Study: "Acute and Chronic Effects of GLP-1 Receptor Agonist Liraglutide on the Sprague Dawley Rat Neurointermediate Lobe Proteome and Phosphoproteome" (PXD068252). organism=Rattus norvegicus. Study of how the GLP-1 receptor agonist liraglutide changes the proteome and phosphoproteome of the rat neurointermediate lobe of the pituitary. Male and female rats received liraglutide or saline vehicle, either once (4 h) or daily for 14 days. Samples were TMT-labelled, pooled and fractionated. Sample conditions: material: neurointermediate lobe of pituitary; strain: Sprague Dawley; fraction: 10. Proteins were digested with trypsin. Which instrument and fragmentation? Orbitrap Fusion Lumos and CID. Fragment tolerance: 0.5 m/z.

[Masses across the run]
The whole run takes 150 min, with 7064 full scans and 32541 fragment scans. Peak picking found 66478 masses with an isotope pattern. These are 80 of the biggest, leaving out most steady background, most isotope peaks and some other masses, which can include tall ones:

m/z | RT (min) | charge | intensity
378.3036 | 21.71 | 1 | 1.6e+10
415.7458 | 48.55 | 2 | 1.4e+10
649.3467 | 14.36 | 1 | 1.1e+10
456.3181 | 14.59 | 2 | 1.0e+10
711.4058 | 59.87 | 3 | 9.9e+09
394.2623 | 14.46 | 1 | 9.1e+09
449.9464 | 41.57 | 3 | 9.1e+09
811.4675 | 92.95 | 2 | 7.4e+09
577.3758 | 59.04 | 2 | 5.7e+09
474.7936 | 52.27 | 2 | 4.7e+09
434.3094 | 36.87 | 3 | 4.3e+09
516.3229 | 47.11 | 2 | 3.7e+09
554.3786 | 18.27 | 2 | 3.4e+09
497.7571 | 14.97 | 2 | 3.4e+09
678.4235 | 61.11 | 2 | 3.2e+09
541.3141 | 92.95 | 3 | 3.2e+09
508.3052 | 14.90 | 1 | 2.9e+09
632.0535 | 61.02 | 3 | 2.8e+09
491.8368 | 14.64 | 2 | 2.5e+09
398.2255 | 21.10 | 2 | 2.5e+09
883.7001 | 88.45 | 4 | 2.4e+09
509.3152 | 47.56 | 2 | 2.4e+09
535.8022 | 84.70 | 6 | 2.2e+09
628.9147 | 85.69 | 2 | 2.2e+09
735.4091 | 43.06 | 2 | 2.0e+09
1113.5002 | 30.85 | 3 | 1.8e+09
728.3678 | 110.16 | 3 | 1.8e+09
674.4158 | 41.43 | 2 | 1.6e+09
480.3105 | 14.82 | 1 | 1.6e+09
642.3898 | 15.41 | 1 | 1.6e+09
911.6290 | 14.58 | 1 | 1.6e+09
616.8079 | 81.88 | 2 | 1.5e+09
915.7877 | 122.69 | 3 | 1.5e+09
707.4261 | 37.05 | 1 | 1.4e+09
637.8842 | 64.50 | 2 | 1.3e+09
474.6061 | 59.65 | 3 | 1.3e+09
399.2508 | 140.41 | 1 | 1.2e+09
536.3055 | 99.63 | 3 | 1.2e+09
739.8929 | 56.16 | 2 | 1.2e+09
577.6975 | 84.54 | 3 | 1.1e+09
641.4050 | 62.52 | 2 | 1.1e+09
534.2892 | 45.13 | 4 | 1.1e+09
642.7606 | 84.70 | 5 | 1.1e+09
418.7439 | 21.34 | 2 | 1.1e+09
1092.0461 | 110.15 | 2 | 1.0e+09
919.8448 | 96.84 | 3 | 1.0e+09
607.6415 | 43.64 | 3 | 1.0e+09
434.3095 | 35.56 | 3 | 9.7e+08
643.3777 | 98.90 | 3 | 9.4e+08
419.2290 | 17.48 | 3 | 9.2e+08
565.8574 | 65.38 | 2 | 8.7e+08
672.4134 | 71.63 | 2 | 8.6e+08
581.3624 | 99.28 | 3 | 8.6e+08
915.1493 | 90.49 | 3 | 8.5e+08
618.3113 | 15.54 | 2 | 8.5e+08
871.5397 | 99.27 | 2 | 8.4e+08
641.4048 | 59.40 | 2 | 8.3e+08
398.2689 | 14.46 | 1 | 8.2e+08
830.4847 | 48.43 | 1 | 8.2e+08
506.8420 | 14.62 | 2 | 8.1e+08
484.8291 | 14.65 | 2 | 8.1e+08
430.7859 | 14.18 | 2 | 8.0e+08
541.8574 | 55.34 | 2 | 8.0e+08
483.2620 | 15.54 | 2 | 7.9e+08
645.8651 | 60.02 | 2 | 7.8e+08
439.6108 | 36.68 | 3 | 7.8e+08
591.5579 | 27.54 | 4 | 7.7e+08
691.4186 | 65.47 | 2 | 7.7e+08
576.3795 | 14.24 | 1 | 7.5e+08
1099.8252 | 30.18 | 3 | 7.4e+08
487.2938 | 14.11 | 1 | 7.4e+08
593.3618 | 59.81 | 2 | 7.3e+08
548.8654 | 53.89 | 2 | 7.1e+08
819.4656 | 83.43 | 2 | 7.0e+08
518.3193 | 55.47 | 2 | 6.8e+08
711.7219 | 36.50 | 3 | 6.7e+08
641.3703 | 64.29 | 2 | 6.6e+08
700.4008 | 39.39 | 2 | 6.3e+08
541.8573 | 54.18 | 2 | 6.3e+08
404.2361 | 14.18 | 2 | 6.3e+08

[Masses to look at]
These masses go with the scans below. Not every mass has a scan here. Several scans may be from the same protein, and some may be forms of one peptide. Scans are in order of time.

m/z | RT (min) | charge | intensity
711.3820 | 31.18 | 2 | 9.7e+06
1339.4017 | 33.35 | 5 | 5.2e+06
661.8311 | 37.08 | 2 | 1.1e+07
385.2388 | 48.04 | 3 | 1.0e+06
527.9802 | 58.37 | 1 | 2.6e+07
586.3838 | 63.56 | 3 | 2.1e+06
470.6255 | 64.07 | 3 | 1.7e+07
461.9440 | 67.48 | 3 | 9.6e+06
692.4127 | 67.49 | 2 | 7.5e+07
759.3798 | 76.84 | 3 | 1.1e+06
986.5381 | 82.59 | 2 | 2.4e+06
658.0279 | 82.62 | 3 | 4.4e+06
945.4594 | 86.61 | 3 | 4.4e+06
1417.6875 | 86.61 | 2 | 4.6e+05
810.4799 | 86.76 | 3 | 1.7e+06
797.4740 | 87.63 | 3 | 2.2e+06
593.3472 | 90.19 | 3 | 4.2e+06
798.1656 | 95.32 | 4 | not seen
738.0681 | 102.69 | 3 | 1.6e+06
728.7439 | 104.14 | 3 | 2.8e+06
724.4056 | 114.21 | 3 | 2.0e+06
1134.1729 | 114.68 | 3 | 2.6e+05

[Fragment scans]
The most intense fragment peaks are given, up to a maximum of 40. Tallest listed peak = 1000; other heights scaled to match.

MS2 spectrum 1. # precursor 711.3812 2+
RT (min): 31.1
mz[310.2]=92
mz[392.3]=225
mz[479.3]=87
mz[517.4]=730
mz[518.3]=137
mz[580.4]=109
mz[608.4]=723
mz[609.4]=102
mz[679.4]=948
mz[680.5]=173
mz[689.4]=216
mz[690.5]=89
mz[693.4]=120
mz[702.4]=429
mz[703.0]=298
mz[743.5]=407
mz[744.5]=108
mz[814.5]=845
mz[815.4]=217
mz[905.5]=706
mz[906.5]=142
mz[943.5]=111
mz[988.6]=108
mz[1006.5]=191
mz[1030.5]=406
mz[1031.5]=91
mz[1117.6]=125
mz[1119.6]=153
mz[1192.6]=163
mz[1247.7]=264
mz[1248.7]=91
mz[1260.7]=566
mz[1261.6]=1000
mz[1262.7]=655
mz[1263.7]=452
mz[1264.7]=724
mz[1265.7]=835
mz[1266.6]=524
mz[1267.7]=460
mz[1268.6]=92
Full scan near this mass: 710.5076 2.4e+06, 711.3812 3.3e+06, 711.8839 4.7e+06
Proposed peptides:
#1 [TMTpro]-SSEAPETLQR, probability 99%
Annotated peaks:
| m/z | ion |
|---|---|
| 392.3 | b1 |
| 479.3 | b2 |
| 517.4 | y4 |
| 518.3 | y4 M+1 |
| 580.4 | a3 |
| 608.4 | b3 |
| 609.4 | b3 M+1 |
| 679.4 | b4 |
| 680.5 | b4 M+1 |
| 702.4 | parent-H2O++ |
| 743.5 | y6 |
| 744.5 | y6 M+1 |
| 814.5 | y7 |
| 815.4 | y7 M+1 |
| 905.5 | b6 |
| 906.5 | b6 M+1 |
| 943.5 | y8 |
| 988.6 | b7-H2O |
| 1006.5 | b7 |
| 1030.5 | y9 |
| 1031.5 | y9 M+1 |
| 1119.6 | b8 |
| 1247.7 | b9 |
| 1248.7 | b9 M+1 |

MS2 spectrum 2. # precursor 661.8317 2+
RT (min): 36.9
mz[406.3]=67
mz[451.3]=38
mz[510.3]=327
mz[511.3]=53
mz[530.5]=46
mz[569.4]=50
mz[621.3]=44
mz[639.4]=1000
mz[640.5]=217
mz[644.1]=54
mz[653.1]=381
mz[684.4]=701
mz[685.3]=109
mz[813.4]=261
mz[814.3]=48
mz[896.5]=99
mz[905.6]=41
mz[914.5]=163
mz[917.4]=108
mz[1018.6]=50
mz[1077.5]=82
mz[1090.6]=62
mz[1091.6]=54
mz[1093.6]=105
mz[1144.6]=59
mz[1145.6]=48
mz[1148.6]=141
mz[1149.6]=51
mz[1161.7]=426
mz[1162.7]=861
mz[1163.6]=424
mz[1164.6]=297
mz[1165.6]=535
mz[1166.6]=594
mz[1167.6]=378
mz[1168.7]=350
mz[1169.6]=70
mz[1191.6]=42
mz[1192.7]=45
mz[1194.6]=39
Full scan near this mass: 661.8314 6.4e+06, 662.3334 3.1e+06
Proposed peptides:
#1 [TMTpro]-TYDETYAR, probability 99%
Annotated peaks:
| m/z | ion |
|---|---|
| 406.3 | b1 |
| 510.3 | y4 |
| 511.3 | y4 M+1 |
| 569.4 | b2 |
| 621.3 | y5-H2O |
| 639.4 | y5 |
| 640.5 | y5 M+1 |
| 653.1 | parent-H2O++ |
| 684.4 | b3 |
| 685.3 | b3 M+1 |
| 813.4 | b4 |
| 814.3 | b4 M+1 |
| 896.5 | b5-H2O |
| 914.5 | b5 |
| 917.4 | y7 |
| 1077.5 | b6 |
| 1148.6 | b7 |
| 1149.6 | b7 M+1 |

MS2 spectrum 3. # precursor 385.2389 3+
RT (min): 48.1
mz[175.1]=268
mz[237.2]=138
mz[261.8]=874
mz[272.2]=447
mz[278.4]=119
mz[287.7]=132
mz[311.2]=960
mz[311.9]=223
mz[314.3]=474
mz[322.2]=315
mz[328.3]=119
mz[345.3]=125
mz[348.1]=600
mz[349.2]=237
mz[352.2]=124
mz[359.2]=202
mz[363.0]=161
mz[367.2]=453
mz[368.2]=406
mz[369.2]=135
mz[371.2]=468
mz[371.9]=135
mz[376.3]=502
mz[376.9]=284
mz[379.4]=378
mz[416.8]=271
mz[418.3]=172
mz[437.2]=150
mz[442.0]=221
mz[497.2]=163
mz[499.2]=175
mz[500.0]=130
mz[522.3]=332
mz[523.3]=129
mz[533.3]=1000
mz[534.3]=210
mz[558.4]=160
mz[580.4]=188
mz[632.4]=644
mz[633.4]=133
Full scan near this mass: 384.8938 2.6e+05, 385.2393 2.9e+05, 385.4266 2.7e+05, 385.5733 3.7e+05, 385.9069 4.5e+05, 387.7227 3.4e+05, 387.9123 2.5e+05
Proposed peptides:
#1 [TMTpro]-VEVHLPR, probability 85%
Annotated peaks:
| m/z | ion |
|---|---|
| 175.1 | y1 |
| 261.8 | y4++ |
| 272.2 | y2 |
| 311.2 | y5++ |
| 379.4 | parent-H2O+++ |
| 442.0 | b5++ |
| 522.3 | y4 |
| 523.3 | y4 M+1 |
| 533.3 | b2 |
| 534.3 | b2 M+1 |
| 632.4 | b3 |
| 633.4 | b3 M+1 |

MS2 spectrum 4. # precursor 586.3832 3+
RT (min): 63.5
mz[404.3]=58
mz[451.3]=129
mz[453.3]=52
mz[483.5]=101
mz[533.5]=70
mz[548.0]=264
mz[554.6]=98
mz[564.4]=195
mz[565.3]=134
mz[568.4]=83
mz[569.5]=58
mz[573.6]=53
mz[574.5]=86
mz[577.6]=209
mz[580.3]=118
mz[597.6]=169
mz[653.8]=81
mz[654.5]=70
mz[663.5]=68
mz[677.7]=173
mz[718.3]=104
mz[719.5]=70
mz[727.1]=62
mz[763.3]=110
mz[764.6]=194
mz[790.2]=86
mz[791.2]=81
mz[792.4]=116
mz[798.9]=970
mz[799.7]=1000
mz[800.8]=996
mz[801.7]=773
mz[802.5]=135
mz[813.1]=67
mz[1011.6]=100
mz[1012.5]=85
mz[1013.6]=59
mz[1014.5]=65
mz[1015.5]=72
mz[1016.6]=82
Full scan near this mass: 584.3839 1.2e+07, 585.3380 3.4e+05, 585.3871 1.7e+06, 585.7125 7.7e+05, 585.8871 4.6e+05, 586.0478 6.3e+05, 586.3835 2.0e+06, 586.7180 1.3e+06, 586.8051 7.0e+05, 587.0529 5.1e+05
Proposed peptides:
#1 [TMTpro]-VK[TMTpro]EEVLK[TMTpro], probability 70%
#2 [TMTpro]-LK[TMTpro]DEVLK[TMTpro], probability 20%
Different peptides fit this precursor.
Annotated peaks (best match):
| m/z | ion |
|---|---|
| 404.3 | b1 |
| 451.3 | y1 |
| 483.5 | b3++ |
| 548.0 | b4++ |
| 564.4 | y2 |
| 597.6 | b5++ |
| 653.8 | b6++ |
| 663.5 | y3 |
| 677.7 | y6++ |
| 792.4 | y4 |

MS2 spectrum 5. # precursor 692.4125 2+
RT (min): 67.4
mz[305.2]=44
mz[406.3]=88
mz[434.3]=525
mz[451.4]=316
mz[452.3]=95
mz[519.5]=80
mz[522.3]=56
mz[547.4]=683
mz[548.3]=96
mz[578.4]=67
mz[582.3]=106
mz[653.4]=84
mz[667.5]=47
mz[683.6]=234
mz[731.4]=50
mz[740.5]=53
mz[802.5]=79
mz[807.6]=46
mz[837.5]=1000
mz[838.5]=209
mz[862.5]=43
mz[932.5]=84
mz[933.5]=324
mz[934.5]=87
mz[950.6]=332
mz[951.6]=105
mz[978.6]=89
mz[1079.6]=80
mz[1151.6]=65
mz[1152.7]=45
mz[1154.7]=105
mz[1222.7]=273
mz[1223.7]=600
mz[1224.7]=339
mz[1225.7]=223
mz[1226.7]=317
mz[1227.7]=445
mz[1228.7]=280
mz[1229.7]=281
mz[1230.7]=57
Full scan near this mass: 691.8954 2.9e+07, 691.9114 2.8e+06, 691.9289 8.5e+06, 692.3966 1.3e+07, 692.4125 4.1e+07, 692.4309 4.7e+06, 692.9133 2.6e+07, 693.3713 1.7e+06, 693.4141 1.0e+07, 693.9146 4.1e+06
Proposed peptides:
#1 [TMTpro]-ELPSAMK[TMTpro], probability 99%
Annotated peaks:
| m/z | ion |
|---|---|
| 406.3 | a1 |
| 434.3 | b1 |
| 451.4 | y1 |
| 452.3 | y1 M+1 |
| 519.5 | a2 |
| 547.4 | b2 |
| 548.3 | b2 M+1 |
| 582.3 | y2 |
| 653.4 | y3 |
| 683.6 | parent-H2O++ |
| 731.4 | b4 |
| 740.5 | y4 |
| 802.5 | b5 |
| 837.5 | y5 |
| 838.5 | y5 M+1 |
| 932.5 | y6-H2O |
| 933.5 | b6 |
| 934.5 | b6 M+1 |
| 950.6 | y6 |
| 951.6 | y6 M+1 |

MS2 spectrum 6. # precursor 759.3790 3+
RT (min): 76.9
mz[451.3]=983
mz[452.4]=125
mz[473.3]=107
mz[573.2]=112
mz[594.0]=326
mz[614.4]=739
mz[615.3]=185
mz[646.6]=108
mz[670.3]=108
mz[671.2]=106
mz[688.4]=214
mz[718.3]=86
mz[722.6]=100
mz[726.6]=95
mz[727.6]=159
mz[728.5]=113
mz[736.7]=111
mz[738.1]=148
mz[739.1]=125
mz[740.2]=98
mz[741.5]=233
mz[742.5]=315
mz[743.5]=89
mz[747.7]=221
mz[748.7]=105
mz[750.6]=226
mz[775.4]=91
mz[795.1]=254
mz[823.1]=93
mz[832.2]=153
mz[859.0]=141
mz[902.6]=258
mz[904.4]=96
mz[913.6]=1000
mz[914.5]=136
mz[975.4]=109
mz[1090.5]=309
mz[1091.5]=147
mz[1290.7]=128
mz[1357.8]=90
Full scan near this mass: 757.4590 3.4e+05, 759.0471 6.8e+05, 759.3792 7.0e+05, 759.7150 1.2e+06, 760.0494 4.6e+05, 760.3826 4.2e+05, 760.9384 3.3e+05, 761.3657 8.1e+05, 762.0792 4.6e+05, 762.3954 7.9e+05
Proposed peptides:
#1 TGSNISGASSDISLDEQYK[TMTpro], probability 99%
Annotated peaks:
| m/z | ion |
|---|---|
| 451.3 | y1 |
| 452.4 | y1 M+1 |
| 473.3 | b5 |
| 594.0 | y7++ |
| 614.4 | y2 |
| 615.3 | y2 M+1 |
| 670.3 | b8-H2O |
| 688.4 | b8 |
| 742.5 | y3 |
| 743.5 | y3 M+1 |
| 775.4 | b9 |
| 795.1 | y11++ |
| 823.1 | b17-H2O++ |
| 832.2 | b17++ |
| 859.0 | y13++ |
| 902.6 | y14++ |
| 904.4 | b18-H2O++ |
| 913.6 | b18++ |
| 1090.5 | b12 |
| 1091.5 | b12 M+1 |
| 1290.7 | b14 |

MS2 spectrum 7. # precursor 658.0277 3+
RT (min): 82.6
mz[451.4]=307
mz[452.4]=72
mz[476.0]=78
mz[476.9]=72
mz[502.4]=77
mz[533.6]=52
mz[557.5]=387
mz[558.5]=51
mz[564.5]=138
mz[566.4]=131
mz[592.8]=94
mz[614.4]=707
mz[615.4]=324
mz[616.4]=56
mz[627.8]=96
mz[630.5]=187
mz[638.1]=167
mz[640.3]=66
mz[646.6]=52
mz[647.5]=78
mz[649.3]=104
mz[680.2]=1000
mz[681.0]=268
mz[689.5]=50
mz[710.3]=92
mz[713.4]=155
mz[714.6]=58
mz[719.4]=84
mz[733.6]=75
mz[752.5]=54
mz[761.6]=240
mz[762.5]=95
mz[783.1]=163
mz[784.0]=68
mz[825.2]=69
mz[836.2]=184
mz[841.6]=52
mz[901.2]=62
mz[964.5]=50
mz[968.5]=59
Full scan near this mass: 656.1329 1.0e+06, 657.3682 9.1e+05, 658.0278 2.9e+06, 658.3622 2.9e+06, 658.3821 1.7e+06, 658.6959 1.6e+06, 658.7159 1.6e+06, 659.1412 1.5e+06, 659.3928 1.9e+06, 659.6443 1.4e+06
Proposed peptides:
#1 [TMTpro]-ATFQESYQVYK[TMTpro], probability 99%
Annotated peaks:
| m/z | ion |
|---|---|
| 451.4 | y1 |
| 452.4 | y1 M+1 |
| 557.5 | b7-H2O++ |
| 566.4 | b7++ |
| 614.4 | y2 |
| 615.4 | y2 M+1 |
| 630.5 | b8++ |
| 680.2 | b9++ |
| 713.4 | y3 |
| 714.6 | y3 M+1 |
| 761.6 | b10++ |
| 841.6 | y4 |
| 968.5 | b6 |

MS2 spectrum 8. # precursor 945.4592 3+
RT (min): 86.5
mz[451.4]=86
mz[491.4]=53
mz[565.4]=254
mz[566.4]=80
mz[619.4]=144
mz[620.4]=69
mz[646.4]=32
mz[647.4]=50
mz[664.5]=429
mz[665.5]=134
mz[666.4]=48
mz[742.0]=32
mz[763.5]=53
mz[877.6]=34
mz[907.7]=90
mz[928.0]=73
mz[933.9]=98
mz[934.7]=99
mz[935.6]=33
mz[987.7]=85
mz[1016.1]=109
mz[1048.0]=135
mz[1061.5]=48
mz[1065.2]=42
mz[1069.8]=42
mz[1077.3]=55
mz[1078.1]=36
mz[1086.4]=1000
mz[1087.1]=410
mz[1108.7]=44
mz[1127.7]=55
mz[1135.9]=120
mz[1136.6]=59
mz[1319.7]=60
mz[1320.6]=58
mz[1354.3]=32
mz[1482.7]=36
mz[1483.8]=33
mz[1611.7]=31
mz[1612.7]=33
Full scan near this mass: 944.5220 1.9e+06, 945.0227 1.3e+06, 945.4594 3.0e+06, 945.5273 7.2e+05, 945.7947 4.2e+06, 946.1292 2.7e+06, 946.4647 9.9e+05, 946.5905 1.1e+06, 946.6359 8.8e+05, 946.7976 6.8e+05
Proposed peptides:
#1 [TMTpro]-WQPDTEEEYEDSSGNVVNK[TMTpro], probability 99%
Annotated peaks:
| m/z | ion |
|---|---|
| 451.4 | y1 |
| 491.4 | b1 |
| 565.4 | y2 |
| 566.4 | y2 M+1 |
| 619.4 | b2 |
| 620.4 | b2 M+1 |
| 646.4 | y3-H2O |
| 647.4 | y3-NH3 |
| 664.5 | y3 |
| 665.5 | y3 M+1 |
| 742.0 | b9++ |
| 763.5 | y4 |
| 877.6 | y5 |
| 907.7 | b12++ |
| 934.7 | y6 |
| 935.6 | y6 M+1 |
| 1061.5 | b6 |
| 1086.4 | b16++ |
| 1135.9 | b17++ |
| 1319.7 | b8 |
| 1320.6 | b8 M+1 |
| 1482.7 | b9 |
| 1483.8 | b9 M+1 |
| 1611.7 | b10 |
| 1612.7 | b10 M+1 |

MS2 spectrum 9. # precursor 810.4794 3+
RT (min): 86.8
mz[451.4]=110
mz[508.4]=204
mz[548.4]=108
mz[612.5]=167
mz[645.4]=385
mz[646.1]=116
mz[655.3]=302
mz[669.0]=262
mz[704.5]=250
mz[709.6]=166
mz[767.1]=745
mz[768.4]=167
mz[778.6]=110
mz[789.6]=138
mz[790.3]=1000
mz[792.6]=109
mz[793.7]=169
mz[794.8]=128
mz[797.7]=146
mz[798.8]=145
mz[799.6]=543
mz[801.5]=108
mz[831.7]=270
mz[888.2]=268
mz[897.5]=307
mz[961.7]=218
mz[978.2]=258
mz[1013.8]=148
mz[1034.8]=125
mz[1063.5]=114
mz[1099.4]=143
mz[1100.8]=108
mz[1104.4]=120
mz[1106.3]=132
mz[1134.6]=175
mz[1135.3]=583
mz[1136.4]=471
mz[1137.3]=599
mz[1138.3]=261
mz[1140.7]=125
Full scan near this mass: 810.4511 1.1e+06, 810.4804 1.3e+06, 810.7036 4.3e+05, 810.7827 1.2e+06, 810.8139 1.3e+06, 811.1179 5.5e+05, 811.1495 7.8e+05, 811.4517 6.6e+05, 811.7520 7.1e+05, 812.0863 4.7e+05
Proposed peptides:
#1 [TMTpro]-VK[TMTpro]PLQDQN[Deamidated]ELFGK[TMTpro], probability 95%
Annotated peaks:
| m/z | ion |
|---|---|
| 451.4 | y1 |
| 508.4 | y2 |
| 645.4 | b6++ |
| 655.3 | y3 |
| 709.6 | b7++ |
| 767.1 | b8++ |
| 768.4 | y4 |
| 797.7 | y11++ |
| 831.7 | b9++ |
| 888.2 | b10++ |
| 897.5 | y5 |
| 961.7 | b11++ |
| 1013.8 | y12++ |
| 1140.7 | y7 |

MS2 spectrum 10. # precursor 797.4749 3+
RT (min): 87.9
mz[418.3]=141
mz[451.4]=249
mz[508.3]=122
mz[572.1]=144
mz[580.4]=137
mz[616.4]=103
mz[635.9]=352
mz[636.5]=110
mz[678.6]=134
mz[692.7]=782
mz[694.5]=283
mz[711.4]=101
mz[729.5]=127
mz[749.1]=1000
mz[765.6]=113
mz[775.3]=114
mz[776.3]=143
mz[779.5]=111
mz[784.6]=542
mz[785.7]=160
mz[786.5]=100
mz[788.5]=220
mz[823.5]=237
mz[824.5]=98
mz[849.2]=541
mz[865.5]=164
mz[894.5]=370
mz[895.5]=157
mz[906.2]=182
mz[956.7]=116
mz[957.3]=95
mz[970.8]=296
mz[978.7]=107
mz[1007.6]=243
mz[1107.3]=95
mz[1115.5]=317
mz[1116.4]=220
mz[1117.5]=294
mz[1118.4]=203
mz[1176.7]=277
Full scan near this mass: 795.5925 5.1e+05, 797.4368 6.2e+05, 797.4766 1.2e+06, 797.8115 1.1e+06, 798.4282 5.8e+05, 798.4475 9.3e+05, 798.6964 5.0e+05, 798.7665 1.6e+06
Proposed peptides:
#1 [TMTpro]-K[TMTpro]LYEQILAENEK[TMTpro], probability 99%
Annotated peaks:
| m/z | ion |
|---|---|
| 451.4 | y1 |
| 572.1 | b4++ |
| 580.4 | y2 |
| 635.9 | b5++ |
| 692.7 | b6++ |
| 694.5 | y3 |
| 749.1 | b7++ |
| 784.6 | b8++ |
| 823.5 | y4 |
| 824.5 | y4 M+1 |
| 849.2 | b9++ |
| 894.5 | y5 |
| 895.5 | y5 M+1 |
| 906.2 | b10++ |
| 970.8 | b11++ |
| 1007.6 | y6 |

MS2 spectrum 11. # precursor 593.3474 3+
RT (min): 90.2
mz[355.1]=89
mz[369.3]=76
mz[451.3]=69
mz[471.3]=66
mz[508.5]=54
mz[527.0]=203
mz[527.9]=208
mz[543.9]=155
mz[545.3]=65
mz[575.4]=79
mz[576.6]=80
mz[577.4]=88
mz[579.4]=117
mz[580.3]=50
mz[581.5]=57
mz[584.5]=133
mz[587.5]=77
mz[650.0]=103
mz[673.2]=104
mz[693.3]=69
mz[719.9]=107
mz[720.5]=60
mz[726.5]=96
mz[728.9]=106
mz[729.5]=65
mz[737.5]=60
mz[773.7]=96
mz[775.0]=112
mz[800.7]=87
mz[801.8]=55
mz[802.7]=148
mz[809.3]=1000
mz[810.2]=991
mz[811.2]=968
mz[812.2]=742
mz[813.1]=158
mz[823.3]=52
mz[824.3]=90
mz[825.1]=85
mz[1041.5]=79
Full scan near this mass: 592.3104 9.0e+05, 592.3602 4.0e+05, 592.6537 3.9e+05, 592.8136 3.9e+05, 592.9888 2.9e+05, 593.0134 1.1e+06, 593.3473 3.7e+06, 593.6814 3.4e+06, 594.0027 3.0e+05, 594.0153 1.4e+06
Proposed peptides:
#1 [TMTpro]-K[TMTpro]WEFVSAFR, probability 90%
Annotated peaks:
| m/z | ion |
|---|---|
| 369.3 | b1++ |
| 527.0 | b3++ |
| 579.4 | y5 |
| 580.3 | y5 M+1 |
| 587.5 | parent-H2O+++ |
| 650.0 | b5++ |
| 693.3 | b6++ |
| 726.5 | y6 |
| 728.9 | b7++ |
| 737.5 | b1 |
| 802.7 | b8++ |
| 1041.5 | y8 |

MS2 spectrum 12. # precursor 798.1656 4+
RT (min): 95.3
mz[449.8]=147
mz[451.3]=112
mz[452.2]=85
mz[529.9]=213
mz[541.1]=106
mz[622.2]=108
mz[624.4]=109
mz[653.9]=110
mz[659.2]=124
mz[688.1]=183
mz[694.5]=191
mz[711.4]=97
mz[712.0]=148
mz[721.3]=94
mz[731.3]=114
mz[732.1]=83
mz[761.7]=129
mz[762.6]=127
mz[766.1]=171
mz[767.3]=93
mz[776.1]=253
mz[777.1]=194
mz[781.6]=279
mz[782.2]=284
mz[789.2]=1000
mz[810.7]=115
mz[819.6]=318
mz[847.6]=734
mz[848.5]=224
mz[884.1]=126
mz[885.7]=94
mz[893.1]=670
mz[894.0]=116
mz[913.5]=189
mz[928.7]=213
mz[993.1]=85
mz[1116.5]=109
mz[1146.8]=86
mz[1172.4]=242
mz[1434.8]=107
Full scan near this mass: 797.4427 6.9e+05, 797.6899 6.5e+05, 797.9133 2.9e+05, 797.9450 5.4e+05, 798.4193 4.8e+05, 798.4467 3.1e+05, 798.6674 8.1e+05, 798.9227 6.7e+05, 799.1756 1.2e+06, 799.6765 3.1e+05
Proposed peptides:
#1 [TMTpro]-SLQTLPTDSSAFDTDTFC[Carbamidomethyl]PPRPK[TMTpro], probability 90%
Annotated peaks:
| m/z | ion |
|---|---|
| 449.8 | y5++ |
| 451.3 | y1 |
| 529.9 | y6++ |
| 653.9 | y8++ |
| 694.5 | b11-H2O++ |
| 711.4 | y9++ |
| 819.6 | y11++ or y19+++ |
| 847.6 | b5 |
| 848.5 | b5 M+1 |
| 884.1 | y12-H2O++ |
| 893.1 | y12++ |
| 928.7 | y13++ |
| 993.1 | b16++ |
| 1146.8 | b18++ |
| 1172.4 | y18++ |

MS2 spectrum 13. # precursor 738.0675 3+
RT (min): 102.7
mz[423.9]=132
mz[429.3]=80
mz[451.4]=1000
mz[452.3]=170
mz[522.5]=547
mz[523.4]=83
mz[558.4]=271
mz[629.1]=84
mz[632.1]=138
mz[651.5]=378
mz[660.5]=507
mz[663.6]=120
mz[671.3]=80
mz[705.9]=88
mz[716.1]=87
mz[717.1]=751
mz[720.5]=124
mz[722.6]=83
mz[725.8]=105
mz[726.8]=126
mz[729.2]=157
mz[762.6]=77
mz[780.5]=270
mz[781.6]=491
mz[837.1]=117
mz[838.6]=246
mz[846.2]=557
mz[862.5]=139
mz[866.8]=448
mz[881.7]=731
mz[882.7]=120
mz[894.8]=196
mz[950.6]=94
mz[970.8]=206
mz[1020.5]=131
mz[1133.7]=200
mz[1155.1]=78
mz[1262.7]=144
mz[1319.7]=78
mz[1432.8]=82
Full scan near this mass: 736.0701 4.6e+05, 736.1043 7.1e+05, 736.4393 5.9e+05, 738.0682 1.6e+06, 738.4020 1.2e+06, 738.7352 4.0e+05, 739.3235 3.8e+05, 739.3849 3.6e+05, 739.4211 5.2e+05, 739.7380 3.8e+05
Proposed peptides:
#1 [TMTpro]-VDDDLGTIEGLEEAK[TMTpro], probability 99%
Annotated peaks:
| m/z | ion |
|---|---|
| 451.4 | y1 |
| 452.3 | y1 M+1 |
| 522.5 | y2 |
| 523.4 | y2 M+1 |
| 558.4 | b8-H2O++ |
| 632.1 | b9++ |
| 651.5 | y3 |
| 660.5 | b10++ |
| 717.1 | b11++ |
| 762.6 | y4-H2O |
| 780.5 | y4 |
| 781.6 | b12++ |
| 837.1 | b13-H2O++ |
| 838.6 | y13-H2O++ |
| 846.2 | b13++ |
| 862.5 | b5 |
| 881.7 | b14++ |
| 950.6 | y6 |
| 1020.5 | b7 |
| 1133.7 | b8 |
| 1262.7 | b9 |
| 1319.7 | b10 |
| 1432.8 | b11 |

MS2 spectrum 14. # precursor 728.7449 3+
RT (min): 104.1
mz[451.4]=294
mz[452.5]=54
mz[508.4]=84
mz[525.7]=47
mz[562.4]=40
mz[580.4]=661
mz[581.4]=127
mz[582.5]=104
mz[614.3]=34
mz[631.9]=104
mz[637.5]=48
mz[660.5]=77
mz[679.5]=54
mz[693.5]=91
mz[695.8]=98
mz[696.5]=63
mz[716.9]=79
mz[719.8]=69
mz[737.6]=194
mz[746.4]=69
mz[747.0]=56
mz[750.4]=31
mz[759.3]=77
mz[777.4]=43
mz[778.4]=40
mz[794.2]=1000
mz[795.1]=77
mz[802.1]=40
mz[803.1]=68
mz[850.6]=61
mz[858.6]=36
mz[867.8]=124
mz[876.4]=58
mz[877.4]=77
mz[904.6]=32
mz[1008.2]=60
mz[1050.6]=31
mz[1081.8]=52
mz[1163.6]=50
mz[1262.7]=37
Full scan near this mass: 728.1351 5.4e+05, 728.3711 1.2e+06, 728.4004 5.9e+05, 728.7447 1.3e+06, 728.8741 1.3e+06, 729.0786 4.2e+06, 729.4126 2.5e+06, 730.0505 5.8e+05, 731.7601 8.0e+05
Proposed peptides:
#1 [TMTpro]-GSVN[Deamidated]SNWIVGATLEK[TMTpro], probability 80%
#2 [TMTpro]-GSVNSN[Deamidated]WIVGATLEK[TMTpro], probability 15%
The fragments leave the site open.
Annotated peaks (best match):
| m/z | ion |
|---|---|
| 451.4 | y1 |
| 452.5 | y1 M+1 |
| 562.4 | y2-H2O |
| 580.4 | y2 |
| 581.4 | y2 M+1 |
| 631.9 | b9++ |
| 660.5 | b10++ |
| 693.5 | y3 |
| 695.8 | b11++ |
| 737.6 | b12-H2O++ |
| 746.4 | b12++ |
| 750.4 | b5 |
| 794.2 | b13-H2O++ |
| 803.1 | b13++ |
| 858.6 | b14-H2O++ |
| 867.8 | b14++ |
| 904.6 | y6-H2O |
| 1050.6 | b7 |
| 1163.6 | b8 |
| 1262.7 | b9 |

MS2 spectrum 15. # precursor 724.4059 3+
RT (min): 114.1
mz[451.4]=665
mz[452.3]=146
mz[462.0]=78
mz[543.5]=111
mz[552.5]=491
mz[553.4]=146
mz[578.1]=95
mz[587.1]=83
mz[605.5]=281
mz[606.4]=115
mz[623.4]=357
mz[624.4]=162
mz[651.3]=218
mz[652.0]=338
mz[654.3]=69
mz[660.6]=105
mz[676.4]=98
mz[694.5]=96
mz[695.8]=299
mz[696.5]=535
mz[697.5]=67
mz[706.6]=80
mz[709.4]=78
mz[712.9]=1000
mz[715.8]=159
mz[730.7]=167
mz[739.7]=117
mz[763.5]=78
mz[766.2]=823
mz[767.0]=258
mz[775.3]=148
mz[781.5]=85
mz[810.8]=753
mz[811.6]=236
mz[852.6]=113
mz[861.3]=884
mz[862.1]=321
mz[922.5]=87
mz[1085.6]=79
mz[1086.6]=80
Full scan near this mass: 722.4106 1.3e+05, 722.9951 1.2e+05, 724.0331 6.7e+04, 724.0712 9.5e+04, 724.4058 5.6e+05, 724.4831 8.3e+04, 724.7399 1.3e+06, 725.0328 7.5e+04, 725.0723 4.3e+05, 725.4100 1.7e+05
Proposed peptides:
#1 [TMTpro]-GLGNYLYSFASAATK[TMTpro], probability 99%
Annotated peaks:
| m/z | ion |
|---|---|
| 451.4 | y1 |
| 452.3 | y1 M+1 |
| 462.0 | b6++ |
| 543.5 | b7++ |
| 552.5 | y2 |
| 553.4 | y2 M+1 |
| 578.1 | b8-H2O++ |
| 587.1 | b8++ |
| 605.5 | y3-H2O |
| 606.4 | y3-H2O M+1 |
| 623.4 | y3 |
| 624.4 | y3 M+1 |
| 660.6 | b9++ |
| 676.4 | y4-H2O |
| 694.5 | y4 |
| 695.8 | b10++ |
| 730.7 | b11-H2O++ |
| 739.7 | b11++ |
| 766.2 | b12-H2O++ |
| 775.3 | b12++ |
| 781.5 | y5 |
| 810.8 | b13++ |
| 852.6 | y6 |
| 861.3 | b14++ |
| 922.5 | b6 |
| 1085.6 | b7 |
| 1086.6 | y8 |

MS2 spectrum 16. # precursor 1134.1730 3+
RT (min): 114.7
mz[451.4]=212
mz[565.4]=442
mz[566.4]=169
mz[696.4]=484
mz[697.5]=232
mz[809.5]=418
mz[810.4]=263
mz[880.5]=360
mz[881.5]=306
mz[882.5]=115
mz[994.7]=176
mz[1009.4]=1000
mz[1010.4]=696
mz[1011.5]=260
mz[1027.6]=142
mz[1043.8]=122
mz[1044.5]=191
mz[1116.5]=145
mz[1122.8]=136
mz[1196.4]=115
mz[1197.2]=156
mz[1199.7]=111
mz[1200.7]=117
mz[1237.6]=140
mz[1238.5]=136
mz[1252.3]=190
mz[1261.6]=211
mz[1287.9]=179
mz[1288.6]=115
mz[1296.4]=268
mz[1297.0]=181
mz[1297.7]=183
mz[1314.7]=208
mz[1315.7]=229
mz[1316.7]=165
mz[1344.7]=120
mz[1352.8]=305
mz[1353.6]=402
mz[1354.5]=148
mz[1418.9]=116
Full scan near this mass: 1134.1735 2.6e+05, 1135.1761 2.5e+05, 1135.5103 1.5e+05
Proposed peptides:
#1 [TMTpro]-GNC[Carbamidomethyl]EDEPMDSTMEDAVDGDFALMNK[TMTpro] selected as M+1, probability 55%
#2 [TMTpro]-GN[Deamidated]C[Carbamidomethyl]EDEPMDSTMEDAVDGDFALMNK[TMTpro], probability 30%
The 1 Da shift has two readings: isotope or deamidation.
Annotated peaks (best match):
| m/z | ion |
|---|---|
| 451.4 | y1 |
| 565.4 | y2 |
| 566.4 | y2 M+1 |
| 696.4 | y3 |
| 697.5 | y3 M+1 |
| 809.5 | y4 |
| 810.4 | y4 M+1 |
| 880.5 | y5 or b5 |
| 1009.4 | b6 |
| 1010.4 | b6 M+1 |
| 1027.6 | y6 |
| 1043.8 | b16++ |
| 1196.4 | y19++ |
| 1199.7 | y8 |
| 1237.6 | b8 |
| 1238.5 | b8 M+1 |
| 1296.4 | b21++ |
| 1314.7 | y9 |
| 1352.8 | b22++ |

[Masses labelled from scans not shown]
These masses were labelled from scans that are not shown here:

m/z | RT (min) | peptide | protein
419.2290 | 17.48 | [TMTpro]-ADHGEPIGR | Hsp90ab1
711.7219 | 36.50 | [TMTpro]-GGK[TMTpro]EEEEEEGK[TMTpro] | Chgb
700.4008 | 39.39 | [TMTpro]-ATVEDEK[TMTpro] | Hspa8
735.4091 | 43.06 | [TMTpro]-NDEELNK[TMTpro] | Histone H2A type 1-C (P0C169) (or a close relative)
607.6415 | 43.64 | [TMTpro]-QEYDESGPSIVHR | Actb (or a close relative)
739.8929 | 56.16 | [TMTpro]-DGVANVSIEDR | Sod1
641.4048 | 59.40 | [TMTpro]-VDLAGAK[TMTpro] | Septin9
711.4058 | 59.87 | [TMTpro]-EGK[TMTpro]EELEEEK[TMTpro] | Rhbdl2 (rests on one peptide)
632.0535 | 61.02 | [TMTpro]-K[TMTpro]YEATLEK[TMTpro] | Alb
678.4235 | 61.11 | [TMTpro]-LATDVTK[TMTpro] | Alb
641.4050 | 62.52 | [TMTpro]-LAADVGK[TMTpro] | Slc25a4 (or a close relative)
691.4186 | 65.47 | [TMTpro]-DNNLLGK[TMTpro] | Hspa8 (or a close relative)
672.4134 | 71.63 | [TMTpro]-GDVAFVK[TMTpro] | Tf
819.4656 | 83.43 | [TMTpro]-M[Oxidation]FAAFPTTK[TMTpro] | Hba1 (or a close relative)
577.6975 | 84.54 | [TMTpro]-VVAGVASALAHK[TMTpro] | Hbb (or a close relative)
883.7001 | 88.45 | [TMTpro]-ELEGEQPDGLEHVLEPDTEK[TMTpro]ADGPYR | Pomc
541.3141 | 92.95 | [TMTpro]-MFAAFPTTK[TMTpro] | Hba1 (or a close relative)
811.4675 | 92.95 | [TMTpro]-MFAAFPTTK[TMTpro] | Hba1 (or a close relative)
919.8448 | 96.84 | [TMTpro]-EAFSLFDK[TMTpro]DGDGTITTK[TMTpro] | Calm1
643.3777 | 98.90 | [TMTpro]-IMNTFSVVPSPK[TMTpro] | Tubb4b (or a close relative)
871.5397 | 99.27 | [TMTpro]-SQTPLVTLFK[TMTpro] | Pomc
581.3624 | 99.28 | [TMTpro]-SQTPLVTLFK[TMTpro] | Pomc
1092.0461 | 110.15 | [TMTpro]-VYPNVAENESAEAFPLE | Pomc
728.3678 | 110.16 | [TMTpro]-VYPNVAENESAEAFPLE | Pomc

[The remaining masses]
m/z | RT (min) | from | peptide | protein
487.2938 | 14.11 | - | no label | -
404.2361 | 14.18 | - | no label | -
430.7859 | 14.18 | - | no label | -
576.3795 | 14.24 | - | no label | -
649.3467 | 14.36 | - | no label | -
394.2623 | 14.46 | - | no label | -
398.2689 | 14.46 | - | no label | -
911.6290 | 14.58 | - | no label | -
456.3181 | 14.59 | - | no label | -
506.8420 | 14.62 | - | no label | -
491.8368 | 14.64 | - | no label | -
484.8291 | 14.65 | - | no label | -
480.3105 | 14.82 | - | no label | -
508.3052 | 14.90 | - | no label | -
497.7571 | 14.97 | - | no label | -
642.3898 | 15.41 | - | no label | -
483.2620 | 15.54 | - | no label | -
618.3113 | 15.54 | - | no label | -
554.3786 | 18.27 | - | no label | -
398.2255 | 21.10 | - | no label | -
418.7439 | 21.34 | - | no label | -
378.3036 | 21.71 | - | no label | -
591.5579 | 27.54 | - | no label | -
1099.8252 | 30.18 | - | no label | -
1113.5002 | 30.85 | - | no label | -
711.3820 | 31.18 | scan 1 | [TMTpro]-SSEAPETLQR | Tars2
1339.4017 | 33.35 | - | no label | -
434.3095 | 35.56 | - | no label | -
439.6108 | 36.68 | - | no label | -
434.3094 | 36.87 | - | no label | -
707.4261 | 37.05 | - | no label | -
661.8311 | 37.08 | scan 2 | [TMTpro]-TYDETYAR | Ppp1r12a
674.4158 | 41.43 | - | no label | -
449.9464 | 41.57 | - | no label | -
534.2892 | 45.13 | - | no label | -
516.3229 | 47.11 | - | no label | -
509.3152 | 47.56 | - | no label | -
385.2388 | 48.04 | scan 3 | [TMTpro]-VEVHLPR | Phka1
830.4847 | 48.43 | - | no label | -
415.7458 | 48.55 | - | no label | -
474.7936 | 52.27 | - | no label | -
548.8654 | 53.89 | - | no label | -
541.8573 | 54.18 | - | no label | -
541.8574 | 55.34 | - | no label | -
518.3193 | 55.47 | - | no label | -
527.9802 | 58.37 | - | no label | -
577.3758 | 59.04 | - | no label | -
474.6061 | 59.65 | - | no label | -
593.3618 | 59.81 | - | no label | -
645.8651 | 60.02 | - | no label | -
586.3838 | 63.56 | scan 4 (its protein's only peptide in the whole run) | [TMTpro]-VK[TMTpro]EEVLK[TMTpro] (uncertain) | Smarcad1, if the peptide is right (rests on one peptide)
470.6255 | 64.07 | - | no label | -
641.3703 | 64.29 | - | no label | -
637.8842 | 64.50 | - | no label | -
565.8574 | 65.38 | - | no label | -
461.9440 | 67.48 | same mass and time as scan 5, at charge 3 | [TMTpro]-ELPSAMK[TMTpro] | Anxa2
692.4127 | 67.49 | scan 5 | [TMTpro]-ELPSAMK[TMTpro] | Anxa2
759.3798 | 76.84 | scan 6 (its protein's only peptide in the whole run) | TGSNISGASSDISLDEQYK[TMTpro] | Osbp (rests on one peptide)
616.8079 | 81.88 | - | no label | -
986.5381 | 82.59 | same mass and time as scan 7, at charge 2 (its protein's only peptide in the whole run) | [TMTpro]-ATFQESYQVYK[TMTpro] | Ate1 (rests on one peptide)
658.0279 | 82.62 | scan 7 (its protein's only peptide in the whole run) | [TMTpro]-ATFQESYQVYK[TMTpro] | Ate1 (rests on one peptide)
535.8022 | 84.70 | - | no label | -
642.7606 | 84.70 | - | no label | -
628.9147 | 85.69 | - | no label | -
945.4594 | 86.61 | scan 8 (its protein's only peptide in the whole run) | [TMTpro]-WQPDTEEEYEDSSGNVVNK[TMTpro] | Sf3a3 (rests on one peptide)
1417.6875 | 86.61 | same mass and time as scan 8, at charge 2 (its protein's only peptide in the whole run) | [TMTpro]-WQPDTEEEYEDSSGNVVNK[TMTpro] | Sf3a3 (rests on one peptide)
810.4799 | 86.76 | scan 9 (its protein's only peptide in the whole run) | [TMTpro]-VK[TMTpro]PLQDQN[Deamidated]ELFGK[TMTpro] | Sf3a3 (rests on one peptide)
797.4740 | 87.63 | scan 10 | [TMTpro]-K[TMTpro]LYEQILAENEK[TMTpro] | Ppp1r12a
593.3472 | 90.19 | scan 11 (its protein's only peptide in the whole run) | [TMTpro]-K[TMTpro]WEFVSAFR | Aox3 (or a close relative) (rests on one peptide)
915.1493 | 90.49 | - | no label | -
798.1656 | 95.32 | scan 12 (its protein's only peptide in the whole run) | [TMTpro]-SLQTLPTDSSAFDTDTFC[Carbamidomethyl]PPRPK[TMTpro] | Mief1 (rests on one peptide)
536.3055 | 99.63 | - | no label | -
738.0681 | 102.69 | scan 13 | [TMTpro]-VDDDLGTIEGLEEAK[TMTpro] | Myh10
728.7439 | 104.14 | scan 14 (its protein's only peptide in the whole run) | [TMTpro]-GSVN[Deamidated]SNWIVGATLEK[TMTpro] (site uncertain) | Tomm40 (rests on one peptide)
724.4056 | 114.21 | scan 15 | [TMTpro]-GLGNYLYSFASAATK[TMTpro] | Syap1
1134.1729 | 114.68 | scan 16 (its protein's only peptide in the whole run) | [TMTpro]-GNC[Carbamidomethyl]EDEPMDSTMEDAVDGDFALMNK[TMTpro] selected as M+1 (uncertain) | Ate1 (rests on one peptide)
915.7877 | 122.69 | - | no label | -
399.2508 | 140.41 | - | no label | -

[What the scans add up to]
- Scans 2 and 10: 2 peptides of Protein phosphatase 1 regulatory subunit 12A (Ppp1r12a, Q10728). These scans cover residues 762-769 and 936-947 of its 1032 residues.
- Scans 7 and 16: 2 peptides of Arginyl-tRNA--protein transferase 1 (Ate1, A0A8I6AL43). These scans cover residues 109-133 and 288-298 of its 563 residues.
- Scans 8 and 9: 2 peptides of Splicing factor 3a, subunit 3 (Sf3a3, Q4KLI7). These scans cover residues 200-212 and 471-489 of its 501 residues.